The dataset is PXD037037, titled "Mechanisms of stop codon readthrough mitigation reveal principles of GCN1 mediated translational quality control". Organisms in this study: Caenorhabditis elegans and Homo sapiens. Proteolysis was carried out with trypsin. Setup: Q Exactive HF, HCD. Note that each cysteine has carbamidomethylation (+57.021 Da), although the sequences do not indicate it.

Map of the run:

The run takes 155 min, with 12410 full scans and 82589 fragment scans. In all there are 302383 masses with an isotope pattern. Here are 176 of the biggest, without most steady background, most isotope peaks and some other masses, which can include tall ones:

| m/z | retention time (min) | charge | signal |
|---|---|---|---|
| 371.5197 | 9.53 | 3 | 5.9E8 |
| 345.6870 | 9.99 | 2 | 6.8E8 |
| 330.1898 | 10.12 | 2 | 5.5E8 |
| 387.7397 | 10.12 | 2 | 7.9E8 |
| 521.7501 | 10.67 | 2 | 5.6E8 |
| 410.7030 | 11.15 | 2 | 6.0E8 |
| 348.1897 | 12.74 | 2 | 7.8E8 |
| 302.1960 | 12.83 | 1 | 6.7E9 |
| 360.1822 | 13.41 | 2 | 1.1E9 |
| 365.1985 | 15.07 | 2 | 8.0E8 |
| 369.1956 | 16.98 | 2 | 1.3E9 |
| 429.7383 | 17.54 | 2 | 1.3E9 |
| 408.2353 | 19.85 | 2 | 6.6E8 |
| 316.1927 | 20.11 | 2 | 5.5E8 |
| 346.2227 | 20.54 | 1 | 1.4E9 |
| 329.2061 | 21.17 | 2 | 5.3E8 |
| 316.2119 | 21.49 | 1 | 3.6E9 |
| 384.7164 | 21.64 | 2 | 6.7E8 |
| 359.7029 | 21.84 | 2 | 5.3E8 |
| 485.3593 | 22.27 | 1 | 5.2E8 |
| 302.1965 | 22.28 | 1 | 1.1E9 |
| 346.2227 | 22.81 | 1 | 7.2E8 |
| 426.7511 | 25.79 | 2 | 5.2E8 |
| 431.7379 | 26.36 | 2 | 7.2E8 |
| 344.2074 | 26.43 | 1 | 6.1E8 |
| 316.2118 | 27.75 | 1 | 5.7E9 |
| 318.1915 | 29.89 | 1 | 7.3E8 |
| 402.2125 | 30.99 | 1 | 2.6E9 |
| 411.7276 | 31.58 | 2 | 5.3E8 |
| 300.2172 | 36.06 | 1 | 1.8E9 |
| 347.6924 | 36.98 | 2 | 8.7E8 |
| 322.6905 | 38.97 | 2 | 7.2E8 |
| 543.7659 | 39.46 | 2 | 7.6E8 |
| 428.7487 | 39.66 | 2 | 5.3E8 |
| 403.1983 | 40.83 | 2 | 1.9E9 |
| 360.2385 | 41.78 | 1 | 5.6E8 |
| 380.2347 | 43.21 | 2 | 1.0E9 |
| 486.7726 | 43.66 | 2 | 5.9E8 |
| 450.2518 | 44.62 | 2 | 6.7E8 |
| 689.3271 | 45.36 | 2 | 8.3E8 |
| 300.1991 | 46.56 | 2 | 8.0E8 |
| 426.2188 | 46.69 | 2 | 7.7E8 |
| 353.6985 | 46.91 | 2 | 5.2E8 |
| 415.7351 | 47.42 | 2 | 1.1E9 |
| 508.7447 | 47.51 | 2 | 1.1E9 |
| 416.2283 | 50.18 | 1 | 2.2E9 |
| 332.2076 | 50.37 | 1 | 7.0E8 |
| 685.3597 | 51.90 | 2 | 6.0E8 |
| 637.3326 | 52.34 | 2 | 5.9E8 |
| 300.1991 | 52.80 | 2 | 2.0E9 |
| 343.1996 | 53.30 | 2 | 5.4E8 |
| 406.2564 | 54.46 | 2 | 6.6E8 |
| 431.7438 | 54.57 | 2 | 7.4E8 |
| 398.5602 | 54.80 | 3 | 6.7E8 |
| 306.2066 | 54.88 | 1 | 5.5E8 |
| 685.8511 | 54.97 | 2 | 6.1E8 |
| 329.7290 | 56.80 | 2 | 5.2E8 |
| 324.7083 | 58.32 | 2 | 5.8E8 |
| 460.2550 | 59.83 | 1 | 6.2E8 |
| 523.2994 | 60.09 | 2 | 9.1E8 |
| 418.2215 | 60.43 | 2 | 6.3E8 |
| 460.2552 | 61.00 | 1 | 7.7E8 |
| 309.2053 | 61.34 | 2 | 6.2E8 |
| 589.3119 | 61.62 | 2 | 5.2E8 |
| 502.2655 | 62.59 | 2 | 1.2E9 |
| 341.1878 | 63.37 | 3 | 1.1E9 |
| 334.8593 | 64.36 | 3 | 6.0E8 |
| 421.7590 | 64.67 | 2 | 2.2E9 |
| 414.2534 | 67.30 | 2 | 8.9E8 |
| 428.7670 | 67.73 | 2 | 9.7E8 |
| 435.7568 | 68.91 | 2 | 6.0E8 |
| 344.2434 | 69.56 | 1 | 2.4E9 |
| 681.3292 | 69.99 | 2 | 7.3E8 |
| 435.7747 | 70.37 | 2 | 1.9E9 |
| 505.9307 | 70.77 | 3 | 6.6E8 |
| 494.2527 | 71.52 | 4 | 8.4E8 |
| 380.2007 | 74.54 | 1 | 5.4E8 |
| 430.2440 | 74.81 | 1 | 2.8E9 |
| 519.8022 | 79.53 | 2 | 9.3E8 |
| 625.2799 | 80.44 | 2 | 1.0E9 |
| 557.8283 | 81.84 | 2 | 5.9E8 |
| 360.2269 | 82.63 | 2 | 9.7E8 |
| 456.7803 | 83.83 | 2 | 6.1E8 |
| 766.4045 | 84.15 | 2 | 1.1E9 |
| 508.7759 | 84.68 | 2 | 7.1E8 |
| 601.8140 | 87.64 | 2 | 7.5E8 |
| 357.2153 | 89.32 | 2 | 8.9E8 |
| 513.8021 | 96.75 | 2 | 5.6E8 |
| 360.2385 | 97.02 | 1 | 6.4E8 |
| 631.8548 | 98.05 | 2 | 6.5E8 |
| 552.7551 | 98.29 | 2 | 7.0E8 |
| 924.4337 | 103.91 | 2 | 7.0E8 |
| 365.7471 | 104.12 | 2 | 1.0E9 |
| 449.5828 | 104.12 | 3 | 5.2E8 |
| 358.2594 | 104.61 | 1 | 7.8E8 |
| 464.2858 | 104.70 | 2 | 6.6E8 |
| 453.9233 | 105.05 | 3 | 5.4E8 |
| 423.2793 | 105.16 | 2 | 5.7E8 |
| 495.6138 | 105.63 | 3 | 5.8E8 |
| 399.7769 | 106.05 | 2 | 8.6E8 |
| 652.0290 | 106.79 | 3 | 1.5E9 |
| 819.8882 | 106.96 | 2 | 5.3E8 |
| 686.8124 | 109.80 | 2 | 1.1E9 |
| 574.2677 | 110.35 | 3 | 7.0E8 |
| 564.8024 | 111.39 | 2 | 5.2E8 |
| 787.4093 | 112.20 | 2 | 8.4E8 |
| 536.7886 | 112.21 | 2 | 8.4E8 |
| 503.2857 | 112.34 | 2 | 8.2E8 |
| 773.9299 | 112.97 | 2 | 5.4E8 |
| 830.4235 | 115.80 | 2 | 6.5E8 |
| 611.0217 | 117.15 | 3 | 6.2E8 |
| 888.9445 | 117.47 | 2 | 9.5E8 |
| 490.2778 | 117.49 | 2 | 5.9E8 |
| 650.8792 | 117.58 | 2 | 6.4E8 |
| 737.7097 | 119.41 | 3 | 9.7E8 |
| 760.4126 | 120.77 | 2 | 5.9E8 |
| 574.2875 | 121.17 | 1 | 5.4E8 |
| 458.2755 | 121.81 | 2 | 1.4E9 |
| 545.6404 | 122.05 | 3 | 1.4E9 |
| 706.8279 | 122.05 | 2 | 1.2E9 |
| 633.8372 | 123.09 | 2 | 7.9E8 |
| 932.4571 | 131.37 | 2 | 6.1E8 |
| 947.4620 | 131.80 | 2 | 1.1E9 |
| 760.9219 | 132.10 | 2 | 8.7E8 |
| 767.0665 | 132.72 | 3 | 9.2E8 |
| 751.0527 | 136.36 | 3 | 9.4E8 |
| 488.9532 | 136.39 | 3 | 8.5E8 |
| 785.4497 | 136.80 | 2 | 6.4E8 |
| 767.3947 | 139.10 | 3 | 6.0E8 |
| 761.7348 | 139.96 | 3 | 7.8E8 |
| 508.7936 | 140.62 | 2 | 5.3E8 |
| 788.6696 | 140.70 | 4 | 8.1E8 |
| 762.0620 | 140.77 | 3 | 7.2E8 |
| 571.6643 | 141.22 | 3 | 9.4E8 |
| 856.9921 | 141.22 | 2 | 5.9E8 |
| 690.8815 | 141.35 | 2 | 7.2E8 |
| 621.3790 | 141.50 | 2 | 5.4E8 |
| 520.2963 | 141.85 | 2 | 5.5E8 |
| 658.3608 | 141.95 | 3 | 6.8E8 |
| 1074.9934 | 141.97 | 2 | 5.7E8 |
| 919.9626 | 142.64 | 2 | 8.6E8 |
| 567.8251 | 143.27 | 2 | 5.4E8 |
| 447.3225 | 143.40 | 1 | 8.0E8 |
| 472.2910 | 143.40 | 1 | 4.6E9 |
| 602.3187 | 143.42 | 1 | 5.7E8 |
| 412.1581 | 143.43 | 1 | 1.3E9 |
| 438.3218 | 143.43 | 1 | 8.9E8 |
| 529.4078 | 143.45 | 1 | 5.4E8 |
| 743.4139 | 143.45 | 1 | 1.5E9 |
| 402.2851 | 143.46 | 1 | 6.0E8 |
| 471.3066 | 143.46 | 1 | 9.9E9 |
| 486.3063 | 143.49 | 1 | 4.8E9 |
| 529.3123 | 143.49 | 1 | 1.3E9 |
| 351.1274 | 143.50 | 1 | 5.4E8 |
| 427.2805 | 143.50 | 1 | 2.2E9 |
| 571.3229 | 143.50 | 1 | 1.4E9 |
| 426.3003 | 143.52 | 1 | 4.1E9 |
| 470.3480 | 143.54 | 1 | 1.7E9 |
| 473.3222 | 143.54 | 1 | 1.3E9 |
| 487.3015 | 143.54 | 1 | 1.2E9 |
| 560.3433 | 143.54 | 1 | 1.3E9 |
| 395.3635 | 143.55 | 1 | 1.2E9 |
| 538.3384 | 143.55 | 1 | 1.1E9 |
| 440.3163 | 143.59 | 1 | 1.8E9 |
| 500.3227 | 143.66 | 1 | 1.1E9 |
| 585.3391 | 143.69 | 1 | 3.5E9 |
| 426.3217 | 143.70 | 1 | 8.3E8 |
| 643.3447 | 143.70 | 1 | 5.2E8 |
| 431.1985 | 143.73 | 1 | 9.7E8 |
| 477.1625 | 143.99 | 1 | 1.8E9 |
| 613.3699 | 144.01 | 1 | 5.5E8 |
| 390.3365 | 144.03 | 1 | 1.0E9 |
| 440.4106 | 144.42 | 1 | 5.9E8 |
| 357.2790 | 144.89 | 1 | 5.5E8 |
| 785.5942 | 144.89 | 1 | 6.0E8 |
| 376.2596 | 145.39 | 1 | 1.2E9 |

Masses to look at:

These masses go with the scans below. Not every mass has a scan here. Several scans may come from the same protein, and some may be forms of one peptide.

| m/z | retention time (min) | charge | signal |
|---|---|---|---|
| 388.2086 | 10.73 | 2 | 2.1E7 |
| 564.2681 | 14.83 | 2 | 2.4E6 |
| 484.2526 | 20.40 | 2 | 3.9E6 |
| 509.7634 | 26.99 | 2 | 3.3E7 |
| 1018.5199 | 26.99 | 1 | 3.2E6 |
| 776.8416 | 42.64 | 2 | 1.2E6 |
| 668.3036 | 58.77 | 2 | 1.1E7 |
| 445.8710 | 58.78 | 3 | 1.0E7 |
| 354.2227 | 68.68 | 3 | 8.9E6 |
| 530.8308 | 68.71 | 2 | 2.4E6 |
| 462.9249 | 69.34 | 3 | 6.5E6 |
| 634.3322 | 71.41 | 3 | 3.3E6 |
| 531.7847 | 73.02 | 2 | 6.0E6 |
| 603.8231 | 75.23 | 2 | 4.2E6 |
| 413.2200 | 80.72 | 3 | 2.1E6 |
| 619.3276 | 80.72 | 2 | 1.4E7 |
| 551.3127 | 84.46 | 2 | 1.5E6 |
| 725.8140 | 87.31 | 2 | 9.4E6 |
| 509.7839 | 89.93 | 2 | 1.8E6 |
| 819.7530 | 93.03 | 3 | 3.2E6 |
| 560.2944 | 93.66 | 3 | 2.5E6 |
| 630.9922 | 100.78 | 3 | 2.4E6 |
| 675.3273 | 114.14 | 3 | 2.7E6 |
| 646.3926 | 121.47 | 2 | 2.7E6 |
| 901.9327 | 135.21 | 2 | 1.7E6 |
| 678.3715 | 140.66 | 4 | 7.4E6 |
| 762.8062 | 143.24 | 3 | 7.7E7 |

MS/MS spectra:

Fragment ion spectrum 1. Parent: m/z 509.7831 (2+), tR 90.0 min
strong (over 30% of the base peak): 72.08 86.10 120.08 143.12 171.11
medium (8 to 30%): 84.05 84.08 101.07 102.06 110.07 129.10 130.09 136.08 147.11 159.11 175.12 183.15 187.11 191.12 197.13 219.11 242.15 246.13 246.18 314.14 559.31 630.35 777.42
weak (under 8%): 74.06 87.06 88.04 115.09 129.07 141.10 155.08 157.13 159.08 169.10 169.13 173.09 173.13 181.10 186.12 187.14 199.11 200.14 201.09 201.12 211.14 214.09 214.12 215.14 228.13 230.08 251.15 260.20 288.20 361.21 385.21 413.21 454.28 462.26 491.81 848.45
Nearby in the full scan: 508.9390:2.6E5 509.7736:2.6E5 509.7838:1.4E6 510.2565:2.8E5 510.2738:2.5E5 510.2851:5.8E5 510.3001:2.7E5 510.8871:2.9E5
Likeliest peptide: GLAFAPTDVK
Assignment confidence: 0.99
Other contenders: none found
From: pre-mRNA 3' end processing protein pfs-2 (pfs-2, U4PCM1)
Marked peaks: 72.08 is imm. V; 74.06 is imm. T; 84.08 is imm. K-17; 86.10 is imm. L/I; 88.04 is imm. D; 120.08 is imm. F; 129.10 is y(1)-18; 130.09 is y(1)-17; 141.10 is internal-AP-28; 143.12 is a(2); 147.11 is y(1); 169.10 is internal-AP; 171.11 is b(2); 181.10 is internal-PT-18; 191.12 is internal-AF-28; 199.11 is internal-PT; 219.11 is internal-AF; 242.15 is b(3); 246.18 is y(2); 314.14 is internal-PTD; 361.21 is y(3); 413.21 is internal-PTDV; 559.31 is y(5); 630.35 is y(6); 777.42 is y(7); 848.45 is y(8)

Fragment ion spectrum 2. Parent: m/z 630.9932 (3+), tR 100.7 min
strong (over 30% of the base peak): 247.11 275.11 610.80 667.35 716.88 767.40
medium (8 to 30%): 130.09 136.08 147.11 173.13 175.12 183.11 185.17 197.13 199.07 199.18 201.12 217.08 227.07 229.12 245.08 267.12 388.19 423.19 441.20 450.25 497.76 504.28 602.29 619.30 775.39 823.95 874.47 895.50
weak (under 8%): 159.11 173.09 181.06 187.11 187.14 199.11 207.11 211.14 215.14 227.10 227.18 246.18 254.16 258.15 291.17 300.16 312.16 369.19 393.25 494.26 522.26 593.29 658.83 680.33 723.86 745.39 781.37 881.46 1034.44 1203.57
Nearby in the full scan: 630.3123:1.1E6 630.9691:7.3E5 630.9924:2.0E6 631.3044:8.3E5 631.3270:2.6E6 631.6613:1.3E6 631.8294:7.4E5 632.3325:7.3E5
Likeliest peptide: EDLTVIPEGTRTEAGFR
Assignment confidence: 0.99
Other contenders: none found
From: Bifunctional glyoxylate cycle protein (icl-1, Q10663)
Marked peaks: 173.13 is internal-TV-28; 175.12 is y(1); 183.11 is internal-TV-18; 187.14 is internal-LT-28; 197.13 is internal-LT-18; 199.11 is internal-PE-28; 201.12 is internal-TV; 211.14 is internal-IP; 215.14 is internal-LT; 217.08 is a(2); 227.07 is b(2)-18; 227.10 is internal-PE; 229.12 is internal-DL; 245.08 is b(2); 441.20 is b(4)-18; 450.25 is y(4); 497.76 is y(9)(2+); 602.29 is y(11)-17(2+); 610.80 is y(11)(2+); 658.83 is y(12)-17(2+); 667.35 is y(12)(2+); 680.33 is y(6); 716.88 is y(13)(2+); 767.40 is y(14)(2+); 823.95 is y(15)(2+); 881.46 is y(16)(2+); 1203.57 is y(11)-17

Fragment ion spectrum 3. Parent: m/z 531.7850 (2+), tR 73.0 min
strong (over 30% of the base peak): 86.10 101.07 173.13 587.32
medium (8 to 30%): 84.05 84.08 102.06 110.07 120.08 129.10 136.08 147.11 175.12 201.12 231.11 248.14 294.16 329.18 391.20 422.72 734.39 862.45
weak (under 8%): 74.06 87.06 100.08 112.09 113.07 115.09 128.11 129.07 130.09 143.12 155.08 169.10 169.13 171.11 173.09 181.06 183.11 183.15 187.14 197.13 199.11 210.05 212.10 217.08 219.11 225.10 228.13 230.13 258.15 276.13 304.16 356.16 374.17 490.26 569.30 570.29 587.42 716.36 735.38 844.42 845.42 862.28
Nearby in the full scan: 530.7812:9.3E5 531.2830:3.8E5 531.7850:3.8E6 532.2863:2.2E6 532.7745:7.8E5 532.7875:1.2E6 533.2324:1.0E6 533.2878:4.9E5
Likeliest peptide: TVQFPVSER
Assignment confidence: 0.99
Other contenders: none found
From: Serine/threonine-protein phosphatase 2B catalytic subunit (tax-6, Q0G819)
Marked peaks: 74.06 is a(1); 84.05 is imm. E-18; 101.07 is imm. Q; 102.06 is imm. E; 112.09 is imm. R-17; 120.08 is imm. F; 169.13 is internal-PV-28; 173.13 is a(2); 175.12 is y(1); 183.11 is b(2)-18; 197.13 is internal-PV; 201.12 is b(2); 217.08 is internal-SE; 228.13 is internal-VQ; 248.14 is internal-QF-28; 276.13 is internal-QF; 294.16 is y(5)(2+); 304.16 is y(2); 329.18 is b(3); 374.17 is y(3)-17; 391.20 is y(3); 422.72 is y(7)-18(2+); 490.26 is y(4); 569.30 is y(5)-18; 570.29 is y(5)-17; 587.32 is y(5); 734.39 is y(6); 844.42 is y(7)-18; 845.42 is y(7)-17; 862.45 is y(7)

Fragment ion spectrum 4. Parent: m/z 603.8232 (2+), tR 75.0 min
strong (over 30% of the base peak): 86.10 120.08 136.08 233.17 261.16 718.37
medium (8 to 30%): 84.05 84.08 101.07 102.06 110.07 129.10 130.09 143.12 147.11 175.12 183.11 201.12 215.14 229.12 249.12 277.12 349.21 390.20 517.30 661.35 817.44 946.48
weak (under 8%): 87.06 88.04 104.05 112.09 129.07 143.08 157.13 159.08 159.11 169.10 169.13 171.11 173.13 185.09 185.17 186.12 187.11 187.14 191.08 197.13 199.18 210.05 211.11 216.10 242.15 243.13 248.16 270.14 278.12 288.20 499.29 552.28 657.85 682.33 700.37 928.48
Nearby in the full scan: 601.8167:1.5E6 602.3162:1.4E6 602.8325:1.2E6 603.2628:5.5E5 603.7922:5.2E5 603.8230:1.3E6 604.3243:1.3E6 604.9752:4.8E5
Likeliest peptide: LFEVGGSPATTK
Assignment confidence: 0.99
Other contenders: none found
From: Serine/threonine-protein phosphatase 2B catalytic subunit (tax-6, Q0G819)
Marked peaks: 84.05 is imm. E-18; 84.08 is imm. K-17; 86.10 is imm. L/I; 102.06 is imm. E; 120.08 is imm. F; 129.10 is y(1)-18; 130.09 is y(1)-17; 147.11 is y(1); 169.10 is internal-PA; 185.09 is internal-SP; 201.12 is internal-EV-28; 211.11 is internal-EV-18; 229.12 is internal-EV; 233.17 is a(2); 248.16 is y(2); 249.12 is internal-FE-28; 261.16 is b(2); 270.14 is internal-PAT; 277.12 is internal-FE; 349.21 is y(3); 390.20 is b(3); 499.29 is y(5)-18; 517.30 is y(5); 661.35 is y(7); 700.37 is y(8)-18; 718.37 is y(8); 817.44 is y(9); 928.48 is y(10)-18; 946.48 is y(10)

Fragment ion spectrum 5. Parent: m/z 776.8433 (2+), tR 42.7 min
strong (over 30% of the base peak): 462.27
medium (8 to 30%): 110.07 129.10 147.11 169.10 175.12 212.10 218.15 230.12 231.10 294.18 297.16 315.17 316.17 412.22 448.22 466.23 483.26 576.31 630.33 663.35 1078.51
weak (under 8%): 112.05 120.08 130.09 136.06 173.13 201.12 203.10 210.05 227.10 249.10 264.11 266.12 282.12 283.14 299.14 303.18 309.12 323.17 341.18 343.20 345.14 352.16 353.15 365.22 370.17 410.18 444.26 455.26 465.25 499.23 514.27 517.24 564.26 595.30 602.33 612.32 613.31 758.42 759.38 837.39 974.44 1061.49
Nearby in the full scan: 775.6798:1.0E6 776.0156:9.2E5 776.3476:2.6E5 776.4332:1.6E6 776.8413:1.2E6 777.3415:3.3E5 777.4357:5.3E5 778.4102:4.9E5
Likeliest peptide: TENFSHCLSSGDAK
Assignment confidence: 0.99
Other contenders: none found
From: Chromatin-remodeling complex ATPase chain isw-1 (isw-1, P41877)
Marked peaks: 110.07 is imm. H; 120.08 is imm. F; 129.10 is y(1)-18; 130.09 is y(1)-17; 147.11 is y(1); 201.12 is y(2)-17; 203.10 is a(2); 218.15 is y(2); 231.10 is b(2); 315.17 is y(3)-18; 345.14 is b(3); 410.18 is y(8)-18(2+); 564.26 is y(6); 837.39 is y(8); 974.44 is y(9); 1061.49 is y(10)

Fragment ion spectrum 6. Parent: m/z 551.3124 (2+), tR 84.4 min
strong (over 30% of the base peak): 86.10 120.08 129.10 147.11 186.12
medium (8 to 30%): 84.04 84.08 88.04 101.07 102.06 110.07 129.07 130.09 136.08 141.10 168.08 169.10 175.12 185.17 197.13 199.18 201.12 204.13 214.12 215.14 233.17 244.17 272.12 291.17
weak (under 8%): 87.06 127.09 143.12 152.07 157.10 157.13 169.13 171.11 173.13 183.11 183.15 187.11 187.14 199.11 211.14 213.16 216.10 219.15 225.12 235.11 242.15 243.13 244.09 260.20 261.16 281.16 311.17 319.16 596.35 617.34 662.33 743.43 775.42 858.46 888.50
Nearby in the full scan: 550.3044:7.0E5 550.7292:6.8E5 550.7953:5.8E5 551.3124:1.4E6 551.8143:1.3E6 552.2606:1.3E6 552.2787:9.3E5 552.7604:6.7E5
Likeliest peptide: NVIIDDATIK
Assignment confidence: 0.99
Other contenders: none found
From: AAA+ ATPase domain-containing protein (CELE_Y53F4B.9, Q9NAC1)
Marked peaks: 84.08 is imm. K-17; 86.10 is imm. L/I; 87.06 is a(1); 88.04 is imm. D; 129.10 is y(1)-18; 130.09 is y(1)-17; 147.11 is y(1); 186.12 is a(2); 214.12 is b(2); 260.20 is y(2); 662.33 is y(6); 775.42 is y(7); 888.50 is y(8)

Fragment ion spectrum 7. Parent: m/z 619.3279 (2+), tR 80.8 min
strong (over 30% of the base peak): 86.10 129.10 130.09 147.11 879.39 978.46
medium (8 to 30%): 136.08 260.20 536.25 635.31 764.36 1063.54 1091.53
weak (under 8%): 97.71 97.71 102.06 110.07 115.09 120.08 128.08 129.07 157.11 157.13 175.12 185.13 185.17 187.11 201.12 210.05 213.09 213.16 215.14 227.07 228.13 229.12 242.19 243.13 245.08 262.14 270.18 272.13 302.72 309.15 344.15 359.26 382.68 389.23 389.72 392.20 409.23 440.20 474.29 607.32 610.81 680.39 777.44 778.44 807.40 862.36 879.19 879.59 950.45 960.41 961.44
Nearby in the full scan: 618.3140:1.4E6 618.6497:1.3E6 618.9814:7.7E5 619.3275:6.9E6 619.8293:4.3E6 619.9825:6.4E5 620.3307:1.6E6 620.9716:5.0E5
Likeliest peptide: RDYTVEDVLK
Assignment confidence: 0.99
Other contenders: none found
From: Bifunctional glyoxylate cycle protein (icl-1, Q10663)
Marked peaks: 86.10 is imm. L/I; 102.06 is imm. E; 129.10 is y(1)-18; 130.09 is y(1)-17; 136.08 is imm. Y; 147.11 is y(1); 185.17 is internal-VL-28; 201.12 is internal-TV; 213.16 is internal-VL; 227.07 is internal-ED-18; 229.12 is internal-VE; 242.19 is y(2)-18; 245.08 is internal-ED; 260.20 is y(2); 272.13 is b(2); 309.15 is b(5)-18(2+); 344.15 is internal-VED; 359.26 is y(3); 382.68 is b(6)(2+); 440.20 is b(7)(2+); 474.29 is y(4); 536.25 is b(4); 607.32 is a(5); 610.81 is precursor-17(2+); 635.31 is b(5); 764.36 is b(6); 862.36 is b(7)-17; 879.39 is b(7); 978.46 is b(8); 1063.54 is y(9)-18; 1091.53 is b(9)

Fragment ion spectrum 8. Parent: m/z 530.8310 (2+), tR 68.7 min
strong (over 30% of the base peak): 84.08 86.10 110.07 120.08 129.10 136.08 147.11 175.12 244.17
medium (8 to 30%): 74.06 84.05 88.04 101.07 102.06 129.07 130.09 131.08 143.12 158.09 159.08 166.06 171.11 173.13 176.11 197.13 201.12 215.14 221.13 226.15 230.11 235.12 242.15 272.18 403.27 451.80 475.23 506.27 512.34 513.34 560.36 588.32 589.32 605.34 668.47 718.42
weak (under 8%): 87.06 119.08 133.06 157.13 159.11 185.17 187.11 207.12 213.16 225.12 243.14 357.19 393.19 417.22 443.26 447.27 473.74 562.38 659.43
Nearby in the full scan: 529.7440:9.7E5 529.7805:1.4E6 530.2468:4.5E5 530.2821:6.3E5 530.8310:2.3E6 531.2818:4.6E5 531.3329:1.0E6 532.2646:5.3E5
Likeliest peptide: ASPHLVIVPK
Assignment confidence: 0.99
Other contenders: none found
From: Chromatin-remodeling complex ATPase chain isw-1 (isw-1, P41877)
Marked peaks: 84.08 is imm. K-17; 86.10 is imm. L/I; 110.07 is imm. H; 129.10 is y(1)-18; 130.09 is y(1)-17; 131.08 is a(2); 147.11 is y(1); 159.08 is b(2); 226.15 is y(2)-18; 244.17 is y(2); 393.19 is b(4); 403.27 is y(7)(2+); 447.27 is internal-PHLV; 451.80 is y(8)(2+); 506.27 is b(5); 560.36 is internal-PHLVI; 605.34 is b(6); 659.43 is internal-PHLVIV; 668.47 is y(6); 718.42 is b(7)

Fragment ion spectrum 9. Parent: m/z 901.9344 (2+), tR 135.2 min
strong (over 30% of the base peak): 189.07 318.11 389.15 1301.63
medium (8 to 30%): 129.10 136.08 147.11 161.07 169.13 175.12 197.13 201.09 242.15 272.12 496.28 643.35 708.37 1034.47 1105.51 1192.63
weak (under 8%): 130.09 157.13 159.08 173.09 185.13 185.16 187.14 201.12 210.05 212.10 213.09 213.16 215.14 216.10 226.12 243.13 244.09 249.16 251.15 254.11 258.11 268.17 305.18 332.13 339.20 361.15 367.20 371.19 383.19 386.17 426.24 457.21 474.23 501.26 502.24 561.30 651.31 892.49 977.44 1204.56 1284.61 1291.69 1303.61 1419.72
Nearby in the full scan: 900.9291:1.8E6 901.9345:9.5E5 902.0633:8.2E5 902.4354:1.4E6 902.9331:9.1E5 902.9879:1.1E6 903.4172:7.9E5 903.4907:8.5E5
Likeliest peptide: GMEAIPVAGGAFSNYYR
Assignment confidence: 0.99
Other contenders: none found
From: Mitochondrial import inner membrane translocase subunit TIM14 (dnj-21, P91454)
Marked peaks: 136.08 is imm. Y; 157.13 is internal-AI-28; 161.07 is a(2); 169.13 is internal-PV-28; 173.09 is internal-EA-28; 175.12 is y(1); 185.13 is internal-AI; 189.07 is b(2); 197.13 is internal-PV; 201.09 is internal-EA; 268.17 is internal-PVA; 318.11 is b(3); 332.13 is internal-MEA; 361.15 is a(4); 389.15 is b(4); 474.23 is a(5); 502.24 is b(5); 651.31 is y(12)(2+); 977.44 is y(8); 1034.47 is y(9); 1105.51 is y(10); 1204.56 is y(11); 1284.61 is b(14)-18; 1301.63 is y(12)

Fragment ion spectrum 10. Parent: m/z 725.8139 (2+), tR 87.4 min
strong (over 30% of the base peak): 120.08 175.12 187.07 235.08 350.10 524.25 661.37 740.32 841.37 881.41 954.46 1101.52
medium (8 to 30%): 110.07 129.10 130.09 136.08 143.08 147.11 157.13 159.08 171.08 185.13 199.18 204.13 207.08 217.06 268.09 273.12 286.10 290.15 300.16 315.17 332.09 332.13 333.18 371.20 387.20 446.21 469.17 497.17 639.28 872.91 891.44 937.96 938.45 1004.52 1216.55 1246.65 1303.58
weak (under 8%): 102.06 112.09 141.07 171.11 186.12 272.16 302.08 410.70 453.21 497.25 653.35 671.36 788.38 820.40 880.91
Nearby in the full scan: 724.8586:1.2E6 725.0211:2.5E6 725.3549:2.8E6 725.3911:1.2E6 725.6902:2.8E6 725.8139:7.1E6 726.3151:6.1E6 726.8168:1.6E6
Likeliest peptide: M(+15.99)SDFLTTDAYDR
Assignment confidence: 0.99
Other contenders: none found
From: Bifunctional glyoxylate cycle protein (icl-1, Q10663)
Marked peaks: 112.09 is imm. R-17; 120.08 is imm. F; 136.08 is imm. Y; 159.08 is internal-DA-28; 171.08 is b(2)-64; 175.12 is y(1); 187.07 is internal-DA; 207.08 is a(2); 217.06 is b(2)-18; 235.08 is b(2); 273.12 is y(2)-17; 286.10 is b(3)-64; 290.15 is y(2); 332.09 is b(3)-18; 350.10 is b(3); 453.21 is y(3); 469.17 is a(4); 497.17 is b(4); 524.25 is y(4); 639.28 is y(5); 740.32 is y(6); 841.37 is y(7); 954.46 is y(8); 1101.52 is y(9); 1216.55 is y(10); 1303.58 is y(11)
Probable co-eluting peptide: RVDTYANALLEGK/2 at m/z 725.39, with 147.11 is y(1); 204.13 is y(2); 333.18 is y(3); 820.40 is b(7); 891.44 is b(8); 1004.52 is b(9); 1246.65 is b(11)

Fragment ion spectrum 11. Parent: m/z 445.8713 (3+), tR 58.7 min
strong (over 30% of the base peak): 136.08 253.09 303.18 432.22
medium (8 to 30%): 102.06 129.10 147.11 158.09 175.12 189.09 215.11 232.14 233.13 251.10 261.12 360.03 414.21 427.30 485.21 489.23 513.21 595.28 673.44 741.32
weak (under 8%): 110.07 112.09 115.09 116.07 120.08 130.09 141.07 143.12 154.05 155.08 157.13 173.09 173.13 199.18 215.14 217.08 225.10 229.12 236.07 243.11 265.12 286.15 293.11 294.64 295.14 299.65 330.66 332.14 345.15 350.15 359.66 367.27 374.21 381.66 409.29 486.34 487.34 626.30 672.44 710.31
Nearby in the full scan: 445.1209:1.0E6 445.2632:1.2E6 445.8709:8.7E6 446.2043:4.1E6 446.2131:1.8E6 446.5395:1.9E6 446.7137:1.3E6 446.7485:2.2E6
Likeliest peptide: DHPYIDYEAGR
Assignment confidence: 0.99
Other contenders: none found
From: Bifunctional glyoxylate cycle protein (icl-1, Q10663)
Marked peaks: 102.06 is imm. E; 110.07 is imm. H; 112.09 is imm. R-17; 136.08 is imm. Y; 158.09 is y(1)-17; 175.12 is y(1); 215.11 is y(2)-17; 225.10 is a(2); 229.12 is internal-ID; 232.14 is y(2); 233.13 is internal-PY-28; 253.09 is b(2); 261.12 is internal-PY; 265.12 is internal-YE-28; 286.15 is y(3)-17; 293.11 is internal-YE; 303.18 is y(3); 332.14 is b(3)-18; 350.15 is b(3); 374.21 is internal-PYI; 414.21 is y(4)-18; 432.22 is y(4); 485.21 is y(8)-17(2+); 489.23 is internal-PYID; 513.21 is b(4); 595.28 is y(5); 626.30 is b(5); 710.31 is y(6); 741.32 is b(6)

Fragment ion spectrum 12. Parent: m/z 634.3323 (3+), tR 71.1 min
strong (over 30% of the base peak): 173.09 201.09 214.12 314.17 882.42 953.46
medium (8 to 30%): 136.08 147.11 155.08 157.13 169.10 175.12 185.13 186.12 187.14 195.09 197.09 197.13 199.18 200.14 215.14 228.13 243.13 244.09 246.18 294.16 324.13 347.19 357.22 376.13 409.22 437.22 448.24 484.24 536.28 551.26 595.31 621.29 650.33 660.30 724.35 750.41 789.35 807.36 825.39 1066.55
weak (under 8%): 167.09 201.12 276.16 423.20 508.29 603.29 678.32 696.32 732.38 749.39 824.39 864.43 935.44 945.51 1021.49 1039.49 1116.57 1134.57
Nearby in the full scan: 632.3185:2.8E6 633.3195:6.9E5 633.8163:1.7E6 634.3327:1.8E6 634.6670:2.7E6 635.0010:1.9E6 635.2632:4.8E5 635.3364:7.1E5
Likeliest peptide: no reliable match

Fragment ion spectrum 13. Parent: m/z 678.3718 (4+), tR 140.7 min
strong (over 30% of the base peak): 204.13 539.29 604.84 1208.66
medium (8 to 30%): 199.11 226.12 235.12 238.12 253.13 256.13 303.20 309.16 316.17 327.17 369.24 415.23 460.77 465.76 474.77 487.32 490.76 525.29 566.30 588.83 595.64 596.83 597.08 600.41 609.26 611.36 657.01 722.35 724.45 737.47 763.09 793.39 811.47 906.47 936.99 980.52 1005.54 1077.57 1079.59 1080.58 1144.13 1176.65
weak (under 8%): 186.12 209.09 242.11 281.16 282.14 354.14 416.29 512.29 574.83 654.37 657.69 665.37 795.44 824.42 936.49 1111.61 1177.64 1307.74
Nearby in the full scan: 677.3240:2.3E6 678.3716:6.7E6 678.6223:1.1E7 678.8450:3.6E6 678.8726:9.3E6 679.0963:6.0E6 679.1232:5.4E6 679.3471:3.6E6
Likeliest peptide: AGPTPPAFVVLSHEVPGSTEHIALVGK
Assignment confidence: 0.99
Other contenders: none found
From: Leucine aminopeptidase 1 (lap-1, P34629)
Marked peaks: 186.12 is y(2)-18; 204.13 is y(2); 226.12 is b(3); 238.12 is internal-GPT-18; 242.11 is internal-PGS; 256.13 is internal-GPT; 303.20 is y(3); 309.16 is b(4)-18; 316.17 is internal-PAF; 327.17 is b(4); 354.14 is internal-SHE; 369.24 is y(7)(2+); 415.23 is internal-PAFV; 416.29 is y(4); 487.32 is y(5); 512.29 is internal-PPAFV; 600.41 is y(6); 604.84 is y(12)(2+); 609.26 is internal-PGSTEH; 611.36 is internal-PPAFVV; 654.37 is y(13)(2+); 737.47 is y(7); 763.09 is y(22)(3+); 795.44 is y(23)(3+); 1111.61 is y(11); 1144.13 is y(22)(2+); 1208.66 is y(12); 1307.74 is y(13)

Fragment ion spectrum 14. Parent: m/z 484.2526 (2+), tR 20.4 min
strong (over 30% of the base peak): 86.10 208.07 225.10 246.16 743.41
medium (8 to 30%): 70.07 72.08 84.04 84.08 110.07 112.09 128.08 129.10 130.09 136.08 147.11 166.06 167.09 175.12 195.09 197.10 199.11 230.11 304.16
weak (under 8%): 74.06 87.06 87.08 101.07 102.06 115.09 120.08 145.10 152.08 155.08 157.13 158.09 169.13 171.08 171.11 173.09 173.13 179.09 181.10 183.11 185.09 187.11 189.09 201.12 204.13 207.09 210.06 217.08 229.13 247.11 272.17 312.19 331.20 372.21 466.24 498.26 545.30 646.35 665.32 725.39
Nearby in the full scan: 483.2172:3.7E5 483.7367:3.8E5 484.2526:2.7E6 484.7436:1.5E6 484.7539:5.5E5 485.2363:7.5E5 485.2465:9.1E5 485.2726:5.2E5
Likeliest peptide: SHPTIADAR
Assignment confidence: 0.99
Other contenders: none found
From: Bifunctional glyoxylate cycle protein (icl-1, Q10663)
Marked peaks: 70.07 is imm. P; 74.06 is imm. T; 86.10 is imm. L/I; 110.07 is imm. H; 112.09 is imm. R-17; 158.09 is y(1)-17; 171.11 is internal-PT-28; 175.12 is y(1); 181.10 is internal-PT-18; 197.10 is a(2); 199.11 is internal-PT; 207.09 is b(2)-18; 225.10 is b(2); 229.13 is y(2)-17; 246.16 is y(2); 304.16 is b(6)(2+); 312.19 is internal-PTI; 372.21 is y(7)(2+); 498.26 is internal-PTIAD; 545.30 is y(5); 646.35 is y(6); 725.39 is y(7)-18; 743.41 is y(7)

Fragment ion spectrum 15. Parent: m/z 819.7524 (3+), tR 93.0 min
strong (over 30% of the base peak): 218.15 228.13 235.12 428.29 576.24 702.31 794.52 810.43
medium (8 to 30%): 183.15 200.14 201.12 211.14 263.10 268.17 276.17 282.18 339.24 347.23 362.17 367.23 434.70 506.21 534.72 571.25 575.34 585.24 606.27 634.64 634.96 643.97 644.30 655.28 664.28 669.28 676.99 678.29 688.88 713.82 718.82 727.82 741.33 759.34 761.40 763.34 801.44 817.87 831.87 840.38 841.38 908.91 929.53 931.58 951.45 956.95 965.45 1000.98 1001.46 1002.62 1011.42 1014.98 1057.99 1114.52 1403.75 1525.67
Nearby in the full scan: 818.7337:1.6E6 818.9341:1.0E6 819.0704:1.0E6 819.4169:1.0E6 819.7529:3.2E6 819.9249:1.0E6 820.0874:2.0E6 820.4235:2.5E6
Likeliest peptide: EREATDGHDGTWVAHPGLVPLAK picked at isotope +1
Assignment confidence: 0.99
Other contenders: none found
From: Bifunctional glyoxylate cycle protein (icl-1, Q10663)
Marked peaks: 183.15 is internal-PL-28; 200.14 is y(2)-18; 201.12 is y(2)-17; 211.14 is internal-PL; 218.15 is y(2); 235.12 is internal-HP; 268.17 is internal-PGL; 282.18 is internal-PLA; 367.23 is internal-PGLV; 428.29 is y(4); 506.21 is b(9)(2+); 534.72 is b(10)(2+); 576.24 is b(11)-18(2+); 585.24 is b(11)(2+); 669.28 is b(12)-18(2+); 678.29 is b(12)(2+); 702.31 is b(6); 718.82 is b(13)-18(2+); 727.82 is b(13)(2+); 759.34 is b(7); 763.34 is b(14)(2+); 794.52 is y(8); 831.87 is b(15)(2+); 908.91 is b(17)(2+); 931.58 is y(9); 956.95 is b(18)-17(2+); 965.45 is b(18)(2+); 1002.62 is y(10); 1011.42 is b(9); 1014.98 is b(19)(2+); 1525.67 is b(14)

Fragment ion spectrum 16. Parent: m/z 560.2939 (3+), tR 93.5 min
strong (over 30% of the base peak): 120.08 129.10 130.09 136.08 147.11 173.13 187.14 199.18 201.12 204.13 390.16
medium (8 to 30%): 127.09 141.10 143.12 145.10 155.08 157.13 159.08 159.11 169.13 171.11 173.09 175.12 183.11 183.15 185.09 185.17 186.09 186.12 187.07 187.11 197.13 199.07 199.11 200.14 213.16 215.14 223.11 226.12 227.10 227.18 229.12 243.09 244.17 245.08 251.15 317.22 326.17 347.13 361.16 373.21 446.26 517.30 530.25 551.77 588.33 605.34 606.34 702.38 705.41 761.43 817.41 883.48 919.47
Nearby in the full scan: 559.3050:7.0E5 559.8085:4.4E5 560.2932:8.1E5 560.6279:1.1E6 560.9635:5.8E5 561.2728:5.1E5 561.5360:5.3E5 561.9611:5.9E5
Likeliest peptide: IIYGGSVTADNAAELGK
Assignment confidence: 0.99
Other contenders: none found
From: Triosephosphate isomerase (tpi-1, Q10657)
Marked peaks: 129.10 is y(1)-18; 130.09 is y(1)-17; 136.08 is imm. Y; 147.11 is y(1); 159.11 is y(3)(2+); 186.12 is y(2)-18; 187.11 is y(2)-17; 199.18 is a(2); 204.13 is y(2); 227.18 is b(2); 317.22 is y(3); 446.26 is y(4); 517.30 is y(5); 588.33 is y(6); 702.38 is y(7); 817.41 is y(8)

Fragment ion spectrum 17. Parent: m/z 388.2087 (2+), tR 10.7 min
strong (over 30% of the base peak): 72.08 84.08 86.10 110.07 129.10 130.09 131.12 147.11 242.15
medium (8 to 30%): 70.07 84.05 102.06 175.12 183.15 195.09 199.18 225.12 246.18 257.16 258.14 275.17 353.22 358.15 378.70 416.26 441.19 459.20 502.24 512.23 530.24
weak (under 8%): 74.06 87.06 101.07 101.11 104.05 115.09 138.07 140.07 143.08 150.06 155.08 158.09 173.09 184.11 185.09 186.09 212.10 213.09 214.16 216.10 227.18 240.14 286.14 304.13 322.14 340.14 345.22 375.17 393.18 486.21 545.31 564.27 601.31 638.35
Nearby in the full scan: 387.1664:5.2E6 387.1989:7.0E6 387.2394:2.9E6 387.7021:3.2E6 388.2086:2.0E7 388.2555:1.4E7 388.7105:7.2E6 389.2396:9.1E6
Likeliest peptide: HGYTAVK
Assignment confidence: 0.99
Other contenders: none found
From: Bifunctional glyoxylate cycle protein (icl-1, Q10663)
Marked peaks: 72.08 is imm. V; 74.06 is imm. T; 84.08 is imm. K-17; 101.11 is imm. K; 110.07 is imm. H; 129.10 is y(1)-18; 130.09 is y(1)-17; 147.11 is y(1); 195.09 is b(2); 246.18 is y(2); 304.13 is internal-GYT-18; 322.14 is internal-GYT; 340.14 is b(3)-18; 358.15 is b(3); 393.18 is internal-GYTA; 441.19 is b(4)-18; 459.20 is b(4); 502.24 is a(5); 512.23 is b(5)-18; 530.24 is b(5); 638.35 is y(6)

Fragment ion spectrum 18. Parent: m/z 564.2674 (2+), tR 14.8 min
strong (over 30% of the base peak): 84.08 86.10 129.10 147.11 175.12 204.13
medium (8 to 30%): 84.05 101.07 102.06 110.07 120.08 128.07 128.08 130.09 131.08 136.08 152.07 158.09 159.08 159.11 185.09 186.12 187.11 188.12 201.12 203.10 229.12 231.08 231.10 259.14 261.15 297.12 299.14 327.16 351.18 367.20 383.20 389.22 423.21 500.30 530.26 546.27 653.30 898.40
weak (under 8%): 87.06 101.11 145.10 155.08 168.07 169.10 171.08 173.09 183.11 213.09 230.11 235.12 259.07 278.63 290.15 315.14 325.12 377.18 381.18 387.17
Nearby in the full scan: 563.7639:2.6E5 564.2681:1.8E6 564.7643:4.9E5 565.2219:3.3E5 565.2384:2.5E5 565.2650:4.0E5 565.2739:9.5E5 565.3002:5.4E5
Likeliest peptide: LDGSTPHEDR picked at isotope +1
Assignment confidence: 0.30
Other contenders: another sequence or form [0.70]
From: Chromatin-remodeling complex ATPase chain isw-1 (isw-1, P41877), if the peptide is right
Marked peaks: 84.05 is imm. E-18; 86.10 is imm. L/I; 102.06 is imm. E; 110.07 is imm. H; 158.09 is y(1)-17; 175.12 is y(1); 201.12 is a(2); 229.12 is b(2); 290.15 is y(2); 327.16 is y(5)(2+); 653.30 is y(5); 898.40 is y(8)

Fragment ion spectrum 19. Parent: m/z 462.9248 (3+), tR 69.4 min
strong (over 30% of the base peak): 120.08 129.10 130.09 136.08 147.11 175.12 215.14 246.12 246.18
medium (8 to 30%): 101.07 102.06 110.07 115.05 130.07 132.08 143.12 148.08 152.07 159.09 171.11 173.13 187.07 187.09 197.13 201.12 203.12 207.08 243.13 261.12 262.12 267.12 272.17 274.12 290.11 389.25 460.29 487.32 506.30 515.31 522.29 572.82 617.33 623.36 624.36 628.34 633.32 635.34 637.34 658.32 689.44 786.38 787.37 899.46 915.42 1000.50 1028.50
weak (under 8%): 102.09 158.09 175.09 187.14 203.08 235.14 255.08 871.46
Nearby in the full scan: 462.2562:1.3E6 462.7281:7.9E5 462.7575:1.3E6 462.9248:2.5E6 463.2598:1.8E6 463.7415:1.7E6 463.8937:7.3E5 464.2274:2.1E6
Likeliest peptide: LEDGRTIDAGLVK
Assignment confidence: 0.99
Other contenders: none found
From: Bifunctional glyoxylate cycle protein (icl-1, Q10663)
Marked peaks: 102.06 is imm. E; 129.10 is y(1)-18; 130.09 is y(1)-17; 147.11 is y(1); 215.14 is a(2); 243.13 is b(2); 246.18 is y(2); 487.32 is y(5); 506.30 is y(10)-18(2+); 515.31 is y(10)(2+); 572.82 is y(11)(2+); 628.34 is y(12)-18(2+); 637.34 is y(12)(2+); 1028.50 is b(10)

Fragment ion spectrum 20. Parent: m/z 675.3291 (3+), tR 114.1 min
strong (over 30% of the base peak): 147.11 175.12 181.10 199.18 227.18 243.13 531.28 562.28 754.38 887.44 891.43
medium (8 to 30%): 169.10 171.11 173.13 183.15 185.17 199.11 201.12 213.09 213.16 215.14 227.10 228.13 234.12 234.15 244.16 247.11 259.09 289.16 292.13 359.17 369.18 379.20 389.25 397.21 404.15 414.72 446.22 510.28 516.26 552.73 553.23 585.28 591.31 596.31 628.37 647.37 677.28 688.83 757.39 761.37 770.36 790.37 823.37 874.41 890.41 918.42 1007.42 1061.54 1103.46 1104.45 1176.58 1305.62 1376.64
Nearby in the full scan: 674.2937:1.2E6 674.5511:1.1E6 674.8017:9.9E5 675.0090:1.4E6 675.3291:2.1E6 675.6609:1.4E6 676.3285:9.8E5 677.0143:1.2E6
Likeliest peptide: LLEEYAEDGIHYSDTIR
Assignment confidence: 0.99
Other contenders: none found
From: Probable phosphorylase b kinase regulatory subunit alpha (C14B9.8, P34335)
Marked peaks: 175.12 is y(1); 199.18 is a(2); 227.18 is b(2); 389.25 is y(3); 446.22 is y(7)(2+); 591.31 is y(5); 688.83 is y(12)(2+); 754.38 is y(6); 770.36 is y(13)(2+); 874.41 is y(7)-17; 891.43 is y(7); 1061.54 is y(9); 1176.58 is y(10); 1305.62 is y(11); 1376.64 is y(12)

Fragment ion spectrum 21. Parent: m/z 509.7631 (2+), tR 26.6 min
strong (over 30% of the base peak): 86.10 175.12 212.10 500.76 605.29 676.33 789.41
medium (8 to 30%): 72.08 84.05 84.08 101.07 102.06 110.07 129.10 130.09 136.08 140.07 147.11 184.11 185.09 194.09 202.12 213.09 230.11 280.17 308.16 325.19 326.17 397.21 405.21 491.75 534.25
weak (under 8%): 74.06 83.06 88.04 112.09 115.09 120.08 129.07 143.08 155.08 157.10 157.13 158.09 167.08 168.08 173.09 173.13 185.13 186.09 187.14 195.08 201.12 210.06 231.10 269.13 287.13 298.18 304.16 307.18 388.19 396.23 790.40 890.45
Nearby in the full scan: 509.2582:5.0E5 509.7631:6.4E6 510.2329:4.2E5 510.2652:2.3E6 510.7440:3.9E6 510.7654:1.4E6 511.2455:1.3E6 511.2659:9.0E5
Likeliest peptide: QTIAAETER
Assignment confidence: 0.99
Other contenders: none found
From: Bifunctional glyoxylate cycle protein (icl-1, Q10663)
Marked peaks: 74.06 is imm. T; 84.05 is imm. E-18; 86.10 is imm. L/I; 101.07 is a(1); 102.06 is imm. E; 112.09 is imm. R-17; 115.09 is internal-AA-28; 143.08 is internal-AA; 157.13 is internal-IA-28; 158.09 is y(1)-17; 175.12 is y(1); 185.13 is internal-IA; 202.12 is a(2); 212.10 is b(2)-18; 213.09 is b(2)-17; 230.11 is b(2); 231.10 is internal-ET; 287.13 is y(2)-17; 304.16 is y(2); 325.19 is b(3)-18; 326.17 is b(3)-17; 388.19 is y(3)-17; 396.23 is b(4)-18; 397.21 is b(4)-17; 405.21 is y(3); 500.76 is precursor-18(2+); 534.25 is y(4); 605.29 is y(5); 676.33 is y(6); 789.41 is y(7)

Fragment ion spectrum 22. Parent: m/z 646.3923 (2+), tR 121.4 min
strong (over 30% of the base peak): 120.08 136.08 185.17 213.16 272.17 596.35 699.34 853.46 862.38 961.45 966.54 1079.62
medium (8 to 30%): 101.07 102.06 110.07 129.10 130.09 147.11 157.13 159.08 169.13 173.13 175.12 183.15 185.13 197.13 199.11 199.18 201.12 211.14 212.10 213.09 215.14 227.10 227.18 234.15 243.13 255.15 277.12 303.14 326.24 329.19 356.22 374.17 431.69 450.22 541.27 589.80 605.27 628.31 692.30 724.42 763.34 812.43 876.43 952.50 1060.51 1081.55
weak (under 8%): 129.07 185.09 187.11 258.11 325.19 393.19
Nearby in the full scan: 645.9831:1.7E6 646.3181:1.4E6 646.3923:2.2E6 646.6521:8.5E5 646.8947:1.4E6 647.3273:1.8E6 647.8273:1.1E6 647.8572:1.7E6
Likeliest peptide: LVLLEQPNIPR
Assignment confidence: 0.99
Other contenders: none found
From: Probable phosphorylase b kinase regulatory subunit alpha (C14B9.8, P34335)
Marked peaks: 101.07 is imm. Q; 102.06 is imm. E; 175.12 is y(1); 185.17 is a(2); 213.16 is b(2); 255.15 is y(2)-17; 272.17 is y(2); 325.19 is internal-PNI; 326.24 is b(3); 356.22 is internal-LLE; 596.35 is y(5); 724.42 is y(6); 853.46 is y(7); 966.54 is y(8); 1079.62 is y(9)

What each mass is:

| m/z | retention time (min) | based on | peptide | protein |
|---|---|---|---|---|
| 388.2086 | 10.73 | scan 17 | HGYTAVK | icl-1 |
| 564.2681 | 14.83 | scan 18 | LDGSTPHEDR picked at isotope +1 (only a guess) | isw-1, if the peptide is right |
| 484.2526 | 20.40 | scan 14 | SHPTIADAR | icl-1 |
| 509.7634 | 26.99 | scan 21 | QTIAAETER | icl-1 |
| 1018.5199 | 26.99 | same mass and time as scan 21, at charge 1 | QTIAAETER | icl-1 |
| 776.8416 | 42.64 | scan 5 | TENFSHCLSSGDAK | isw-1 |
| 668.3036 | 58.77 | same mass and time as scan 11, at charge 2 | DHPYIDYEAGR | icl-1 |
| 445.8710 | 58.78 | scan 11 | DHPYIDYEAGR | icl-1 |
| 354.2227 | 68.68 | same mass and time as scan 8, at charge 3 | ASPHLVIVPK | isw-1 |
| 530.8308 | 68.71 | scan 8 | ASPHLVIVPK | isw-1 |
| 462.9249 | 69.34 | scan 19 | LEDGRTIDAGLVK | icl-1 |
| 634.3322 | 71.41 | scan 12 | unassigned | - |
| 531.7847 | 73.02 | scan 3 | TVQFPVSER | tax-6 |
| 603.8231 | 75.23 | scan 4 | LFEVGGSPATTK | tax-6 |
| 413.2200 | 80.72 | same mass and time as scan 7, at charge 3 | RDYTVEDVLK | icl-1 |
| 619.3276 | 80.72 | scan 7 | RDYTVEDVLK | icl-1 |
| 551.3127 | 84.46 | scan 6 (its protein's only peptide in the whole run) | NVIIDDATIK | AAA+ ATPase domain-containing protein (Q9NAC1) (rests on one peptide) |
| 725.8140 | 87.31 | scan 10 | M(+15.99)SDFLTTDAYDR | icl-1 |
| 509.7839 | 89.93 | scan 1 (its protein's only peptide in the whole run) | GLAFAPTDVK | pfs-2 (rests on one peptide) |
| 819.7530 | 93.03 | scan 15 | EREATDGHDGTWVAHPGLVPLAK picked at isotope +1 | icl-1 |
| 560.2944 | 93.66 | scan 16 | IIYGGSVTADNAAELGK | tpi-1 |
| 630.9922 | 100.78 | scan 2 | EDLTVIPEGTRTEAGFR | icl-1 |
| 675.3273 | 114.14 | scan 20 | LLEEYAEDGIHYSDTIR | C14B9.8 |
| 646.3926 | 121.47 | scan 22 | LVLLEQPNIPR | C14B9.8 |
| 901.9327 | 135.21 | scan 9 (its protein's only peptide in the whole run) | GMEAIPVAGGAFSNYYR | dnj-21 (rests on one peptide) |
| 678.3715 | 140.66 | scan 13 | AGPTPPAFVVLSHEVPGSTEHIALVGK | lap-1 |
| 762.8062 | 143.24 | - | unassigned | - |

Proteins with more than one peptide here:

- Scans 2, 7, 10, 11, 14, 15, 17, 19 and 21: 9 peptides of Bifunctional glyoxylate cycle protein (icl-1, Q10663). These scans cover residues 25-34, 244-254, 290-298, 389-395, 790-812, 837-853, 902-923 and 951-962 of its 968 residues.
- Scans 3 and 4: 2 peptides of Serine/threonine-protein phosphatase 2B catalytic subunit (tax-6, Q0G819). These scans cover residues 44-52 and 126-137 of its 542 residues.
- Scans 5 and 8: 2 peptides of Chromatin-remodeling complex ATPase chain isw-1 (isw-1, P41877). These scans cover residues 56-69 and 181-190 of its 1009 residues. Scan 18 may belong here too.
- Scans 20 and 22: 2 peptides of Probable phosphorylase b kinase regulatory subunit alpha (C14B9.8, P34335). These scans cover residues 986-1002 and 1140-1150 of its 1226 residues.